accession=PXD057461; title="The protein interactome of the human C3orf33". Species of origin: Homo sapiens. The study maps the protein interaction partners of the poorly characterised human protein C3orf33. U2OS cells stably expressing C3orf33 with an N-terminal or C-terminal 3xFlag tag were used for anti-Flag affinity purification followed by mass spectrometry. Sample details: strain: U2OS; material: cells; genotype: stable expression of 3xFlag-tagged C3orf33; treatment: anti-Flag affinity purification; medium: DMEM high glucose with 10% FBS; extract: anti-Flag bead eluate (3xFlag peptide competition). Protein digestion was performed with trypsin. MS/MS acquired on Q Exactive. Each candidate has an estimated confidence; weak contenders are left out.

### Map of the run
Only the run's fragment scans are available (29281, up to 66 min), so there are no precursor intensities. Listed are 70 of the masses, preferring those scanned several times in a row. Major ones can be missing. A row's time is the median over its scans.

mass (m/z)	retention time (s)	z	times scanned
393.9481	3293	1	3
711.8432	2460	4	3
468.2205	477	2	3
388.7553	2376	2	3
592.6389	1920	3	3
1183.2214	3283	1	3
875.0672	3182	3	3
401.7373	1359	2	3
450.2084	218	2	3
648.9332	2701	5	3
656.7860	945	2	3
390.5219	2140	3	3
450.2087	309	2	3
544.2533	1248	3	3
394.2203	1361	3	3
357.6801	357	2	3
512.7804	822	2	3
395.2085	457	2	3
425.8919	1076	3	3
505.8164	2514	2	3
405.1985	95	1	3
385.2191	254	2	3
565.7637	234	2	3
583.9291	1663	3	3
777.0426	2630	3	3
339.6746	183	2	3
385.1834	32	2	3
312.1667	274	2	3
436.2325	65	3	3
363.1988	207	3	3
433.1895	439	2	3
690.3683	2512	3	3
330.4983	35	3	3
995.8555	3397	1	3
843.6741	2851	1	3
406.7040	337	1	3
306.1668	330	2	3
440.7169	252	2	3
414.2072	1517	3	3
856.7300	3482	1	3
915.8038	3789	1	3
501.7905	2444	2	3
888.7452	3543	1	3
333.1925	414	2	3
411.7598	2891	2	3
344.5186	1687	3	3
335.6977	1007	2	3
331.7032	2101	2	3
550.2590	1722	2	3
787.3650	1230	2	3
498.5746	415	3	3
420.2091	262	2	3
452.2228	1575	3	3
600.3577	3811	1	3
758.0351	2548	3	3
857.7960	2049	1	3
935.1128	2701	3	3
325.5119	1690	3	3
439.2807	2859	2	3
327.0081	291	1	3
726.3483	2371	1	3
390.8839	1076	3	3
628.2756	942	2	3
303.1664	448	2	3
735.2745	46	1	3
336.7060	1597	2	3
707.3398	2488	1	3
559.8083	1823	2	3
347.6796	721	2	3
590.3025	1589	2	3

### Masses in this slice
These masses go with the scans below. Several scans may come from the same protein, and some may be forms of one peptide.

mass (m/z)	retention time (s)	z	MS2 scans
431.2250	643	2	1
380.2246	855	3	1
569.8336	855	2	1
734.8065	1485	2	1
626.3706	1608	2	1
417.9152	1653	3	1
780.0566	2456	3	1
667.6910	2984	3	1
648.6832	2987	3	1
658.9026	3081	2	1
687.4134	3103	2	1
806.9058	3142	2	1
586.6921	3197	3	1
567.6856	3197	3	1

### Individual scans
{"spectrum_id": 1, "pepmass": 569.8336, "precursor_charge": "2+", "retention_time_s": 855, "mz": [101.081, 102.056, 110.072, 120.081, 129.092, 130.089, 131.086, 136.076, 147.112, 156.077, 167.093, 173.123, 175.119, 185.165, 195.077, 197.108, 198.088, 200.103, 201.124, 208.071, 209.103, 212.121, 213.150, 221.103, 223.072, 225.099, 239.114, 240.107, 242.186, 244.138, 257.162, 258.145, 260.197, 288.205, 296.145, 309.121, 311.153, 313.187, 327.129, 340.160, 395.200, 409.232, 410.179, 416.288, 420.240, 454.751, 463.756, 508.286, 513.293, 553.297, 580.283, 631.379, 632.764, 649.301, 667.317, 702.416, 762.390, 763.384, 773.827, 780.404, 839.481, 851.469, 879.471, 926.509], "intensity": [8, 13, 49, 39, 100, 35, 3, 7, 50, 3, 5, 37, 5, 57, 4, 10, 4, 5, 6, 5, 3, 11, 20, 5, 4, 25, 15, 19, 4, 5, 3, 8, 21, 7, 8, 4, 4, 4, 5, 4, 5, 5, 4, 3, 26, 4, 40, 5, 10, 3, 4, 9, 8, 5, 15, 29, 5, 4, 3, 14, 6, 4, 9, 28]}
Peptide: IVSHANTGVLK, probability 99%
Source protein: Focadhesin (FOCAD, Q5VW36)
Fragment annotation: 185.165 -> a2; 147.112 -> y1; 110.072 -> Imm-H; 463.756 -> y9++; 702.416 -> y7; 926.509 -> y9; 420.240 -> y8++; 225.099 -> internal-SH; 260.197 -> y2; 780.404 -> b8; 513.293 -> y10++; 879.471 -> b9; 631.379 -> y6; 258.145 -> internal-TGV; 839.481 -> y8; 762.390 -> b8-H2O; 508.286 -> b5; 410.179 -> internal-SHAN; 454.751 -> y9-H2O++; 242.186 -> y2-H2O; 763.384 -> b8-NH3; 209.103 -> internal-HA; 416.288 -> y4

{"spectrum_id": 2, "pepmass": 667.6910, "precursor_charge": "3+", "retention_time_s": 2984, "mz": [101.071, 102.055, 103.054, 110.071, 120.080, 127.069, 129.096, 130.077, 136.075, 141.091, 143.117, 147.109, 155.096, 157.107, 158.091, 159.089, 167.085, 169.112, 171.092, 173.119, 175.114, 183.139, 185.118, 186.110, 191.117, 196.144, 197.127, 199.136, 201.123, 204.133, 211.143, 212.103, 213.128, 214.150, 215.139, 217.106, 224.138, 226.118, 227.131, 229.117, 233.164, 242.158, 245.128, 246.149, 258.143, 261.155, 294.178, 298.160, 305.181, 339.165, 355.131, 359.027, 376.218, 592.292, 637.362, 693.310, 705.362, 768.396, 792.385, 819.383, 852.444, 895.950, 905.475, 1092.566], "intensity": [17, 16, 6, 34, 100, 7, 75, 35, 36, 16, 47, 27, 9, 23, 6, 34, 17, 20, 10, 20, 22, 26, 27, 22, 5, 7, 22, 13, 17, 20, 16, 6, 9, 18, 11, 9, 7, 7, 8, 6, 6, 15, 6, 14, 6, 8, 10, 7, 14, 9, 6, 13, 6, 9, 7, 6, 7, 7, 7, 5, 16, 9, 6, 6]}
Peptide: LPSPAHH(+57.02)LWSLLSEATGK, probability 20% or LPSPAH(+57.02)HLWSLLSEATGK, probability 20% or something else, probability 60%
The peaks do not settle the modification site.
Source protein: Focadhesin (FOCAD, Q5VW36), if the peptide is right
Fragment annotation for the first candidate: 110.071 -> Imm-H; 159.089 -> Imm-W; 204.133 -> y2; 102.055 -> Imm-E; 852.444 -> y15++; 211.143 -> b2; 305.181 -> y3; 592.292 -> y6; 895.950 -> y16++; 768.396 -> y13++; 376.218 -> y4

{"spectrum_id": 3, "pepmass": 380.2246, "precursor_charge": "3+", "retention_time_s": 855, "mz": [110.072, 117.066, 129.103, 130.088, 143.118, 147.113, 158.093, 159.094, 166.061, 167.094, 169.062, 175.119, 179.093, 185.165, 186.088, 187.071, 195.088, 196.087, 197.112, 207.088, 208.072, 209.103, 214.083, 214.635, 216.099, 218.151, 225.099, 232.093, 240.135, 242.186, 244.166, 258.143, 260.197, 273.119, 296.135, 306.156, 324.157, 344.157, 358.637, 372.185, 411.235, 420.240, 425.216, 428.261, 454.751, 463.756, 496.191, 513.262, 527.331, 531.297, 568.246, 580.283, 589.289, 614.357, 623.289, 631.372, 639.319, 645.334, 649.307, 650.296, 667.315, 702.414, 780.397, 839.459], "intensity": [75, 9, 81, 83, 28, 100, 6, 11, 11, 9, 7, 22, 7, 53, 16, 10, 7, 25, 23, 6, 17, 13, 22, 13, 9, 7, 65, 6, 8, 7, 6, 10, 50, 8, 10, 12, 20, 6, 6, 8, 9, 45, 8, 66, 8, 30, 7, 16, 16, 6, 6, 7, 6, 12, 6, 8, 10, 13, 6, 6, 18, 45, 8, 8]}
Same neutral mass as scan 1, in a different charge state and at about the same time. The peaks in common include scan 1's b8, y1, y2, y6, y7, y8++ and y9++.
Peptide: IVSHANTGVLK, probability 99%
Source protein: Focadhesin (FOCAD, Q5VW36)
Fragment annotation: 147.113 -> y1; 130.088 -> y1-NH3; 129.103 -> y1-H2O; 110.072 -> Imm-H; 225.099 -> internal-SH; 185.165 -> a2; 260.197 -> y2; 702.414 -> y7; 420.240 -> y8++; 463.756 -> y9++; 186.088 -> internal-AN; 209.103 -> internal-HA; 258.143 -> internal-TGV; 296.135 -> internal-SHA; 216.099 -> internal-NT; 411.235 -> y8-H2O++; 631.372 -> y6; 273.119 -> internal-NTG; 780.397 -> b8; 240.135 -> internal-TGV-H2O; 454.751 -> y9-H2O++; 372.185 -> internal-NTGV; 242.186 -> y2-H2O; 207.088 -> internal-SH-H2O; 158.093 -> internal-AN-CO; 344.157 -> internal-ANTG

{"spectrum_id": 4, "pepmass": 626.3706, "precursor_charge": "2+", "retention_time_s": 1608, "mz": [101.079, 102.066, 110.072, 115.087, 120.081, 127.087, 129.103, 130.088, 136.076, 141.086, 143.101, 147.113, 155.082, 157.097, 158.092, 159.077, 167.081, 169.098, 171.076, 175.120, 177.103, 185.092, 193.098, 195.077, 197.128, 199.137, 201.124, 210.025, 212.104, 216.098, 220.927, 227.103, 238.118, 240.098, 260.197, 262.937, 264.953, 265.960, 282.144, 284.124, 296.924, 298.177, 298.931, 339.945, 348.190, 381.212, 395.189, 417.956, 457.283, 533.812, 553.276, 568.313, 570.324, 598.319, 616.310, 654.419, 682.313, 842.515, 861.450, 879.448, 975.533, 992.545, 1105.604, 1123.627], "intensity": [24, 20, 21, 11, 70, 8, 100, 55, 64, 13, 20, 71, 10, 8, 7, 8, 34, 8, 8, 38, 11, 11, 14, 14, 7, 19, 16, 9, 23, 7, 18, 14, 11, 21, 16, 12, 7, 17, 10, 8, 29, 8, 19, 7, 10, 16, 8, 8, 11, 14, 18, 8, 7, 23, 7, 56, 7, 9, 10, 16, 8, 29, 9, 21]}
Peptide: KGPESVPPSLLK, probability 99%
Source protein: Focadhesin (FOCAD, Q5VW36)
Fragment annotation: 129.103 -> y1-H2O; 147.113 -> y1; 654.419 -> y6; 130.088 -> y1-NH3; 992.545 -> b10; 598.319 -> b6; 1123.627 -> y11; 879.448 -> b9; 381.212 -> internal-SVPP; 260.197 -> y2; 533.812 -> y10++; 861.450 -> b9-H2O; 282.144 -> internal-PPS; 348.190 -> b7++; 169.098 -> b2-NH3; 395.189 -> b4-NH3; 298.177 -> internal-PSL; 284.124 -> internal-GPE; 570.324 -> a6

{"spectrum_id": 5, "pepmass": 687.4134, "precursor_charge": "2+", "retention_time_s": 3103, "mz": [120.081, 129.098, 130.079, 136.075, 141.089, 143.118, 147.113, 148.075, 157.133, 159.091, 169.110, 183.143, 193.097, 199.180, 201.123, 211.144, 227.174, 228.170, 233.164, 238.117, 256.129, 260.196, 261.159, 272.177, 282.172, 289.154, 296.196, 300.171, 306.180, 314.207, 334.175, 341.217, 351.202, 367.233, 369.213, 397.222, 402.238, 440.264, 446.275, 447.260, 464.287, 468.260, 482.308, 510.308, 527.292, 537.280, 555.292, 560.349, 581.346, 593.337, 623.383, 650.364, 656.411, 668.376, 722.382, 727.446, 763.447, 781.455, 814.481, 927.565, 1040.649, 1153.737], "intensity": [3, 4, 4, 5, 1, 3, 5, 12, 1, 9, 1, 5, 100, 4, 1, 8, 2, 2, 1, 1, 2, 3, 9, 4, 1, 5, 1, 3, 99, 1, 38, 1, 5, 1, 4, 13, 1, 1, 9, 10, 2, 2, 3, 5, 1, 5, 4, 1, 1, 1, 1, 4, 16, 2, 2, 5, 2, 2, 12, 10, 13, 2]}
Peptide: (+57.02)-YLLISAPLWIK, probability 85% or something else, probability 15%
Source protein: Focadhesin (FOCAD, Q5VW36)
Fragment annotation: 193.097 -> a1; 306.180 -> a2; 334.175 -> b2; 656.411 -> y5; 397.222 -> internal-PLW; 1040.649 -> y9; 814.481 -> y7; 927.565 -> y8; 447.260 -> b3; 159.091 -> Imm-W; 446.275 -> y3; 211.144 -> internal-PL; 727.446 -> y6; 147.113 -> y1; 510.308 -> internal-PLWI; 136.075 -> Imm-Y; 199.180 -> internal-LL-CO; 272.177 -> internal-LW-CO; 369.213 -> internal-ISAP; 260.196 -> y2; 300.171 -> internal-LW; 227.174 -> internal-LL; 256.129 -> internal-SAP; 468.260 -> internal-APLW; 464.287 -> y8++; 1153.737 -> y10; 560.349 -> b4; 238.117 -> internal-SAP-H2O; 314.207 -> internal-LIS; 201.123 -> internal-IS; 296.196 -> internal-LIS-H2O

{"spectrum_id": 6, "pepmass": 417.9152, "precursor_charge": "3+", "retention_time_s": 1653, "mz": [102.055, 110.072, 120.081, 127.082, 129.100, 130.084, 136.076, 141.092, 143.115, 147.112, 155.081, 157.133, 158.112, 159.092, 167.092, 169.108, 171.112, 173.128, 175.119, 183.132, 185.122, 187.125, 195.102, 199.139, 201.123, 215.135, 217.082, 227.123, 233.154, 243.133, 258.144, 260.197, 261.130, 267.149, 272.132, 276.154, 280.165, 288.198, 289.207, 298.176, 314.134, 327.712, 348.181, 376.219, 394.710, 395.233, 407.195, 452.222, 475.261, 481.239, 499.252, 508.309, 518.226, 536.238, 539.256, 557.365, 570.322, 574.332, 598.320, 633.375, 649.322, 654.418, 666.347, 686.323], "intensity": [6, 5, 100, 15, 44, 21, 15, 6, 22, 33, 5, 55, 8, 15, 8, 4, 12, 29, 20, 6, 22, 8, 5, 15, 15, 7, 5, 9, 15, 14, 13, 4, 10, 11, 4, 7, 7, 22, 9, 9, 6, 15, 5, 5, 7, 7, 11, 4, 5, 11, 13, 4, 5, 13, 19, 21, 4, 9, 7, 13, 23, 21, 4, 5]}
Same neutral mass as scan 4, in a different charge state. Recurring here: scan 4's b6, y1, y2 and y6.
Peptide: KGPESVPPSLLK, probability 90%
Source protein: Focadhesin (FOCAD, Q5VW36)
Fragment annotation: 147.112 -> y1; 654.418 -> y6; 557.365 -> y5; 130.084 -> y1-NH3; 327.712 -> y6++; 499.252 -> b5; 481.239 -> b5-H2O; 598.320 -> b6; 102.055 -> Imm-E; 570.322 -> a6; 260.197 -> y2

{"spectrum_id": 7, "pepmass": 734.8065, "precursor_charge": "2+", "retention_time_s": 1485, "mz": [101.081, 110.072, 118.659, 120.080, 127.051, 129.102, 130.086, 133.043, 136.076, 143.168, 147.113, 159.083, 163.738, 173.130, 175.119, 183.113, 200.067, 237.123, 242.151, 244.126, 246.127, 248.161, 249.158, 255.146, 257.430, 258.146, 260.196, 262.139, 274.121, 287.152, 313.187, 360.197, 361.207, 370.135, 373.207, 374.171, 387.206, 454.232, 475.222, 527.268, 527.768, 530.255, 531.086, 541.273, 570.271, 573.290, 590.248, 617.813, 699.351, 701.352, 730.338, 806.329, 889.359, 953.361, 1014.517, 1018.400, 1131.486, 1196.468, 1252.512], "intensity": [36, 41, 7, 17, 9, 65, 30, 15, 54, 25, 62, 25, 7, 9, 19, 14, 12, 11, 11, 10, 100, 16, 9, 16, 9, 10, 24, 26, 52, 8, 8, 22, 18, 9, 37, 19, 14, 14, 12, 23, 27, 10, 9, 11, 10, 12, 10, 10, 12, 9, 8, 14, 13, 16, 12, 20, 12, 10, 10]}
Peptide: C(+57.02)LLEM(+15.99)TDDDANR, probability 99%
Source protein: Focadhesin (FOCAD, Q5VW36)
Fragment annotation: 246.127 -> a2; 274.121 -> b2; 360.197 -> y3; 1018.400 -> y9-CH4SO; 175.119 -> y1; 953.361 -> y8; 133.043 -> a1; 806.329 -> y7; 387.206 -> b3; 889.359 -> y8-CH4SO; 475.222 -> y4; 1131.486 -> y10-CH4SO; 590.248 -> y5

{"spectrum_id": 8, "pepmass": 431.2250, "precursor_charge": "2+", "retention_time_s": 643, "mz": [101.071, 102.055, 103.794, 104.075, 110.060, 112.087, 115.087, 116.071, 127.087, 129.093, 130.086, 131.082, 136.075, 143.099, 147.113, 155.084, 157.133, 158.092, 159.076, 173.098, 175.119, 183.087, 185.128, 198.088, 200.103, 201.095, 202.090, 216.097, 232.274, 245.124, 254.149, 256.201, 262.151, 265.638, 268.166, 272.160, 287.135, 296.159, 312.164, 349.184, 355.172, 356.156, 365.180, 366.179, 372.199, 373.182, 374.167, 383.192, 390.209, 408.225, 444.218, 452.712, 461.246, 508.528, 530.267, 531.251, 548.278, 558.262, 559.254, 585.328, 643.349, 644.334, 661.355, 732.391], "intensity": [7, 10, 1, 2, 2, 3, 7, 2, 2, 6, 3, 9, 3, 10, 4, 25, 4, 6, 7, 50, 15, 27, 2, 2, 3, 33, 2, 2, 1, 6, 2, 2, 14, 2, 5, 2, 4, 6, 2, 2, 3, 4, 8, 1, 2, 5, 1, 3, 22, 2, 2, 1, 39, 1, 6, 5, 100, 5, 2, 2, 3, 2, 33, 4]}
Peptide: EALSAQSR, probability 99%
Source protein: Focadhesin (FOCAD, Q5VW36)
Fragment annotation: 548.278 -> y5; 461.246 -> y4; 661.355 -> y6; 390.209 -> y3; 175.119 -> y1; 262.151 -> y2; 102.055 -> a1; 131.082 -> internal-SA-CO; 101.071 -> Imm-Q; 159.076 -> internal-SA; 530.267 -> y5-H2O; 296.159 -> b3-H2O; 158.092 -> y1-NH3; 245.124 -> y2-NH3; 373.182 -> y3-NH3; 531.251 -> y5-NH3; 287.135 -> internal-SAQ; 157.133 -> internal-AL-CO; 112.087 -> Imm-R-NH3; 383.192 -> b4-H2O; 643.349 -> y6-H2O; 200.103 -> internal-AQ; 372.199 -> y3-H2O; 198.088 -> internal-QS-H2O; 216.097 -> internal-QS; 254.149 -> internal-ALS-H2O; 644.334 -> y6-NH3; 265.638 -> y5-H2O++; 444.218 -> y4-NH3; 185.128 -> internal-AL; 272.160 -> internal-ALS; 374.167 -> internal-SAQS

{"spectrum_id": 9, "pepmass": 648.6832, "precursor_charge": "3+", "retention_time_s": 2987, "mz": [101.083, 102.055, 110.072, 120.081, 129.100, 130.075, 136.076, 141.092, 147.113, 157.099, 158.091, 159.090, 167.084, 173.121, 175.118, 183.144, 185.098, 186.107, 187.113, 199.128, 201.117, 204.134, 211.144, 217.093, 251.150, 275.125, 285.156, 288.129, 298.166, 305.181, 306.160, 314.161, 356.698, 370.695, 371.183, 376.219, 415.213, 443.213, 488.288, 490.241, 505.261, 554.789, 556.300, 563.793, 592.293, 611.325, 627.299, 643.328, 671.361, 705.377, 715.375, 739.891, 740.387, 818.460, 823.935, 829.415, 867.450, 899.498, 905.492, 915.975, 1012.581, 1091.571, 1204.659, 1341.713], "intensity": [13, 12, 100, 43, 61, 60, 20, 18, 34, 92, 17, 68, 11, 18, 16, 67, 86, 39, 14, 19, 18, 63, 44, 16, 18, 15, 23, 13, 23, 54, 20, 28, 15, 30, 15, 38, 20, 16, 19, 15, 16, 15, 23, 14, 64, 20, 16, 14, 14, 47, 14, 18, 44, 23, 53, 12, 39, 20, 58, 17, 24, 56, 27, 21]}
Peptide: LPSPAHHLWSLLSEATGK, probability 99%
Source protein: Focadhesin (FOCAD, Q5VW36)
Fragment annotation: 110.072 -> Imm-H; 159.090 -> Imm-W; 592.293 -> y6; 204.134 -> y2; 905.492 -> y9; 1091.571 -> y10; 305.181 -> y3; 823.935 -> y15++; 705.377 -> y7; 740.387 -> b7; 211.144 -> b2; 867.450 -> y16++; 376.219 -> y4; 147.113 -> y1; 370.695 -> b7++; 1204.659 -> y11; 556.300 -> internal-PAHHL; 818.460 -> y8; 1341.713 -> y12; 611.325 -> b11-H2O++; 739.891 -> y13++; 251.150 -> internal-HL; 915.975 -> y17++; 505.261 -> y5; 443.213 -> internal-PAHH; 627.299 -> internal-PSPAHH; 554.789 -> b10-H2O++; 490.241 -> internal-PSPAH; 275.125 -> internal-HH; 563.793 -> b10++; 671.361 -> y12++; 102.055 -> Imm-E

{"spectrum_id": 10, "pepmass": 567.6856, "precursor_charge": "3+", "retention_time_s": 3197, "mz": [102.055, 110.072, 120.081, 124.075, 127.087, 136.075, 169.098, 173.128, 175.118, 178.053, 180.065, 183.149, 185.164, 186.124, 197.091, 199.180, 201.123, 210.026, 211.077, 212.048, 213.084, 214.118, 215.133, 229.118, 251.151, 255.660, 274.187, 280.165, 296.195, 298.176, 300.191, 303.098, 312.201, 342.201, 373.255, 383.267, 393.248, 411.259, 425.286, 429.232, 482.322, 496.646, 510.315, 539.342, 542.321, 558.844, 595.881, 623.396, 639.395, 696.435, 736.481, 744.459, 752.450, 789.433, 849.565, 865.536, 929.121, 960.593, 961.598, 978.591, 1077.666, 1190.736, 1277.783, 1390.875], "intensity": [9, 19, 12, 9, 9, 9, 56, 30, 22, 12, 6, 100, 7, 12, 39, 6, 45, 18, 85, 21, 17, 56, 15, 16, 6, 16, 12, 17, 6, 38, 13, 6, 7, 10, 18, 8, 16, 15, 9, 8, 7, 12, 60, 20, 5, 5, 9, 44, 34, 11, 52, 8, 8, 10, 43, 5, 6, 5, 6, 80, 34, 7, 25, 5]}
Peptide: VNPLSLVEIILHVVR, probability 99%
Source protein: 26S proteasome non-ATPase regulatory subunit 13 (PSMD13, Q9UNM6)
Fragment annotation: 510.315 -> y4; 214.118 -> b2; 736.481 -> y6; 201.123 -> internal-LS; 623.396 -> y5; 849.565 -> y7; 197.091 -> b2-NH3; 298.176 -> internal-PLS; 1077.666 -> y9; 639.395 -> y11++; 173.128 -> internal-LS-CO; 1277.783 -> y11; 175.118 -> y1; 539.342 -> y9++; 110.072 -> Imm-H; 373.255 -> y3; 280.165 -> internal-PLS-H2O; 255.660 -> y4++; 229.118 -> internal-VE; 411.259 -> internal-PLSL; 300.191 -> internal-SLV; 186.124 -> a2; 274.187 -> y2; 496.646 -> y13+++; 342.201 -> internal-LVE; 595.881 -> y10++; 102.055 -> Imm-E; 425.286 -> y7++; 429.232 -> internal-SLVE; 744.459 -> y13++; 312.201 -> y5++; 251.151 -> internal-LH; 961.598 -> y8-H2O M+1; 960.593 -> y8-H2O; 1390.875 -> y12

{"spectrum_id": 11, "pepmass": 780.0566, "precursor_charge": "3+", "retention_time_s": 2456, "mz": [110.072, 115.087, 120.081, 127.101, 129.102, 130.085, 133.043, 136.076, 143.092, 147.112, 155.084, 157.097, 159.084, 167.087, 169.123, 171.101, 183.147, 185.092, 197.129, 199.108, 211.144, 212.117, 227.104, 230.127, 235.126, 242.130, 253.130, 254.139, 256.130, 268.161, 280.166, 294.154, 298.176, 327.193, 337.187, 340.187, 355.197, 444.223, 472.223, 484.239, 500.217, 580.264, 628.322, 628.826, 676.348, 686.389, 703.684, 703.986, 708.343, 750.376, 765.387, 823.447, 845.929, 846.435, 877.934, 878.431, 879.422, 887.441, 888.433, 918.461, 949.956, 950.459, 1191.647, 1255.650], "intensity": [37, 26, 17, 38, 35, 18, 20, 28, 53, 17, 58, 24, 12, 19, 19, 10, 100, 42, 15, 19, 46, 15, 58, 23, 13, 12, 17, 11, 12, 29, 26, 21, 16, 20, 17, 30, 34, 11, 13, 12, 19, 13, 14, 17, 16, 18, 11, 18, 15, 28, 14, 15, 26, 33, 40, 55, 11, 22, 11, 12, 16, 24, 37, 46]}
Peptide: AASPLGSPELC(+57.02)PSALHGLSQAM(+15.99)K, probability 90%
Source protein: Focadhesin (FOCAD, Q5VW36)
Fragment annotation: 878.431 -> y16++ M+1; 1255.650 -> y12; 877.934 -> y16++; 110.072 -> Imm-H; 1191.647 -> y12-CH4SO; 129.102 -> y1-H2O; 846.435 -> y16-CH4SO++ M+1; 750.376 -> y7; 115.087 -> a2; 845.929 -> y16-CH4SO++; 950.459 -> y18++ M+1; 887.441 -> y8; 294.154 -> y2; 133.043 -> Imm-C(cam); 130.085 -> y1-NH3; 628.826 -> y12++ M+1; 147.112 -> y1; 949.956 -> y18++; 823.447 -> y8-CH4SO; 708.343 -> y13++; 628.322 -> y12++; 444.223 -> y8++; 703.684 -> y20+++

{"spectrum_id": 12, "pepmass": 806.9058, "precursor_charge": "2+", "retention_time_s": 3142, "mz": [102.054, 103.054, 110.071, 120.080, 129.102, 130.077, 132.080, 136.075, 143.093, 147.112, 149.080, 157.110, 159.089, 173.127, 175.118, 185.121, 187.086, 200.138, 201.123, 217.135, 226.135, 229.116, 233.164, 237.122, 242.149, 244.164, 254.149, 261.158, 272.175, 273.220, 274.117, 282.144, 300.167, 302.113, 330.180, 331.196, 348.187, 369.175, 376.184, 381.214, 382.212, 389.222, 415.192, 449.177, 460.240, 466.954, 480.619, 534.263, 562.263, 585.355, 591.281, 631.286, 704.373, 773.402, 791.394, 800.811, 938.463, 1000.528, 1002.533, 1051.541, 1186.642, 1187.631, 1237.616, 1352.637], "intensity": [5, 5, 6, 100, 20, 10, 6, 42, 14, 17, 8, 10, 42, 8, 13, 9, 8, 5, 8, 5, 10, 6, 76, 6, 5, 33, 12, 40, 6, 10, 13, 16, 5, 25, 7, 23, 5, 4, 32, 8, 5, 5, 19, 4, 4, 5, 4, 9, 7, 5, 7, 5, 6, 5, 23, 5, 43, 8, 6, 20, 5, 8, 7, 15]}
Peptide: FIDWLFSIMESPK, probability 99%
Source protein: Focadhesin (FOCAD, Q5VW36)
Fragment annotation: 120.080 -> Imm-F; 233.164 -> a2; 938.463 -> y8; 159.089 -> Imm-W; 261.158 -> b2; 244.164 -> y2; 376.184 -> b3; 302.113 -> internal-DW; 331.196 -> y3; 791.394 -> y7; 129.102 -> y1-H2O; 1051.541 -> y9; 415.192 -> internal-IDW; 147.112 -> y1; 1352.637 -> y11; 274.117 -> internal-DW-CO; 173.127 -> internal-SI-CO; 201.123 -> internal-SI; 1237.616 -> y10; 591.281 -> y5; 562.263 -> b4; 272.175 -> internal-WL-CO; 704.373 -> y6; 229.116 -> internal-ID; 102.054 -> Imm-E; 300.167 -> internal-WL; 348.187 -> a3; 460.240 -> y4

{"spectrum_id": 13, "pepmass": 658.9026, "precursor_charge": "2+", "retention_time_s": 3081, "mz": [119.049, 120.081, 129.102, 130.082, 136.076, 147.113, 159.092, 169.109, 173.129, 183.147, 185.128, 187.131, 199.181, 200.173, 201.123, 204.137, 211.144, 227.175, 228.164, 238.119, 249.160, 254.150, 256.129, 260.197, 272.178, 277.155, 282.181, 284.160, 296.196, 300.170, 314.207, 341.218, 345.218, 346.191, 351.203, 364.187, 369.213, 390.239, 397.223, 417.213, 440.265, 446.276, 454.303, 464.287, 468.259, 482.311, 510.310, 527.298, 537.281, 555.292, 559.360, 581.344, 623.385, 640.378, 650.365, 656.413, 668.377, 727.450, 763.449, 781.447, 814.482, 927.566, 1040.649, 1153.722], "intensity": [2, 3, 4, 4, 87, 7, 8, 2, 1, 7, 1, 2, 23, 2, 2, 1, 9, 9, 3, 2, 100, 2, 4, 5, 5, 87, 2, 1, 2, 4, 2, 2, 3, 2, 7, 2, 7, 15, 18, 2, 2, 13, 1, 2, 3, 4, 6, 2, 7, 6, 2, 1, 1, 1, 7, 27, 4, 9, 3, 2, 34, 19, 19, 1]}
Against scan 5, this peptide measures about 57.02 Da lighter. The peaks in common include scan 5's y2, y3, y5, y6, y7, y8, y8++ and y9. Moved by the same mass: scan 5's b2 to 277.155, b3 to 390.239.
Peptide: YLLISAPLWIK, probability 99%
Source protein: Focadhesin (FOCAD, Q5VW36)
Fragment annotation: 249.160 -> a2; 136.076 -> Imm-Y; 277.155 -> b2; 814.482 -> y7; 656.413 -> y5; 199.181 -> internal-LL-CO; 927.566 -> y8; 1040.649 -> y9; 397.223 -> internal-PLW; 390.239 -> b3; 446.276 -> y3; 211.144 -> internal-PL; 227.175 -> internal-LL; 727.450 -> y6; 159.092 -> Imm-W; 147.113 -> y1; 369.213 -> internal-ISAP; 510.310 -> internal-PLWI; 272.178 -> internal-LW-CO; 260.197 -> y2; 129.102 -> y1-H2O; 256.129 -> internal-SAP; 300.170 -> internal-LW; 468.259 -> internal-APLW; 559.360 -> y4; 201.123 -> internal-IS; 282.181 -> internal-APL; 238.119 -> internal-SAP-H2O; 314.207 -> internal-LIS; 464.287 -> y8++; 296.196 -> internal-LIS-H2O; 173.129 -> internal-IS-CO

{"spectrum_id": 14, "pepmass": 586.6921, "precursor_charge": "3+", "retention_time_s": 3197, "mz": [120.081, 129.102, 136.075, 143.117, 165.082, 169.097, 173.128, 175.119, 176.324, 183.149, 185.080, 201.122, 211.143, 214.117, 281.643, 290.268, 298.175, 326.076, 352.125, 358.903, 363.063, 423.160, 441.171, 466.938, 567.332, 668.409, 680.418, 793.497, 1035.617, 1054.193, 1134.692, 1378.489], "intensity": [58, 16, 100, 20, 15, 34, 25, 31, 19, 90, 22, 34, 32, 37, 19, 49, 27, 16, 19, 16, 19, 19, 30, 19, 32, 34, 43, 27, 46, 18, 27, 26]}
Against scan 10, the neutral mass is about 57.02 Da heavier. Recurring here: that scan's b2 and y1. Shifted by that mass: that scan's y4 to 567.332, y5 to 680.418, y6 to 793.497, y9 to 1134.692.
Peptide: VNPLSLVEIILH(+57.02)VVR, probability 70% or something else, probability 30%
Source protein: 26S proteasome non-ATPase regulatory subunit 13 (PSMD13, Q9UNM6), if the peptide is right
Fragment annotation: 1035.617 -> y8; 680.418 -> y5; 214.117 -> b2; 567.332 -> y4; 175.119 -> y1; 793.497 -> y6; 1134.692 -> y9; 298.175 -> internal-PLS

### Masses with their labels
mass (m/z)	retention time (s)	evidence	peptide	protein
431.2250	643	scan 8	EALSAQSR	FOCAD
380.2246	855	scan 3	IVSHANTGVLK	FOCAD
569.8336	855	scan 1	IVSHANTGVLK	FOCAD
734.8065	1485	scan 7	C(+57.02)LLEM(+15.99)TDDDANR	FOCAD
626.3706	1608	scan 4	KGPESVPPSLLK	FOCAD
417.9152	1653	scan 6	KGPESVPPSLLK	FOCAD
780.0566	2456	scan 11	AASPLGSPELC(+57.02)PSALHGLSQAM(+15.99)K	FOCAD
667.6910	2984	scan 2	LPSPAHH(+57.02)LWSLLSEATGK (only a guess)	FOCAD, if the peptide is right
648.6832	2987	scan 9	LPSPAHHLWSLLSEATGK	FOCAD
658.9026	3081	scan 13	YLLISAPLWIK	FOCAD
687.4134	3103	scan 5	(+57.02)-YLLISAPLWIK	FOCAD
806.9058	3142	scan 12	FIDWLFSIMESPK	FOCAD
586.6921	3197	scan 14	VNPLSLVEIILH(+57.02)VVR (uncertain)	PSMD13, if the peptide is right
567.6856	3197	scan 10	VNPLSLVEIILHVVR	PSMD13

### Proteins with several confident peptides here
- Scans 1, 3, 4, 5, 6, 7, 8, 9, 11, 12 and 13: 8 peptides of Focadhesin (FOCAD, Q5VW36). These scans cover residues 1377-1388, 1465-1475, 1496-1536, 1559-1570, 1629-1639 and 1753-1773 of its 1801 residues. Scan 2 may belong here too.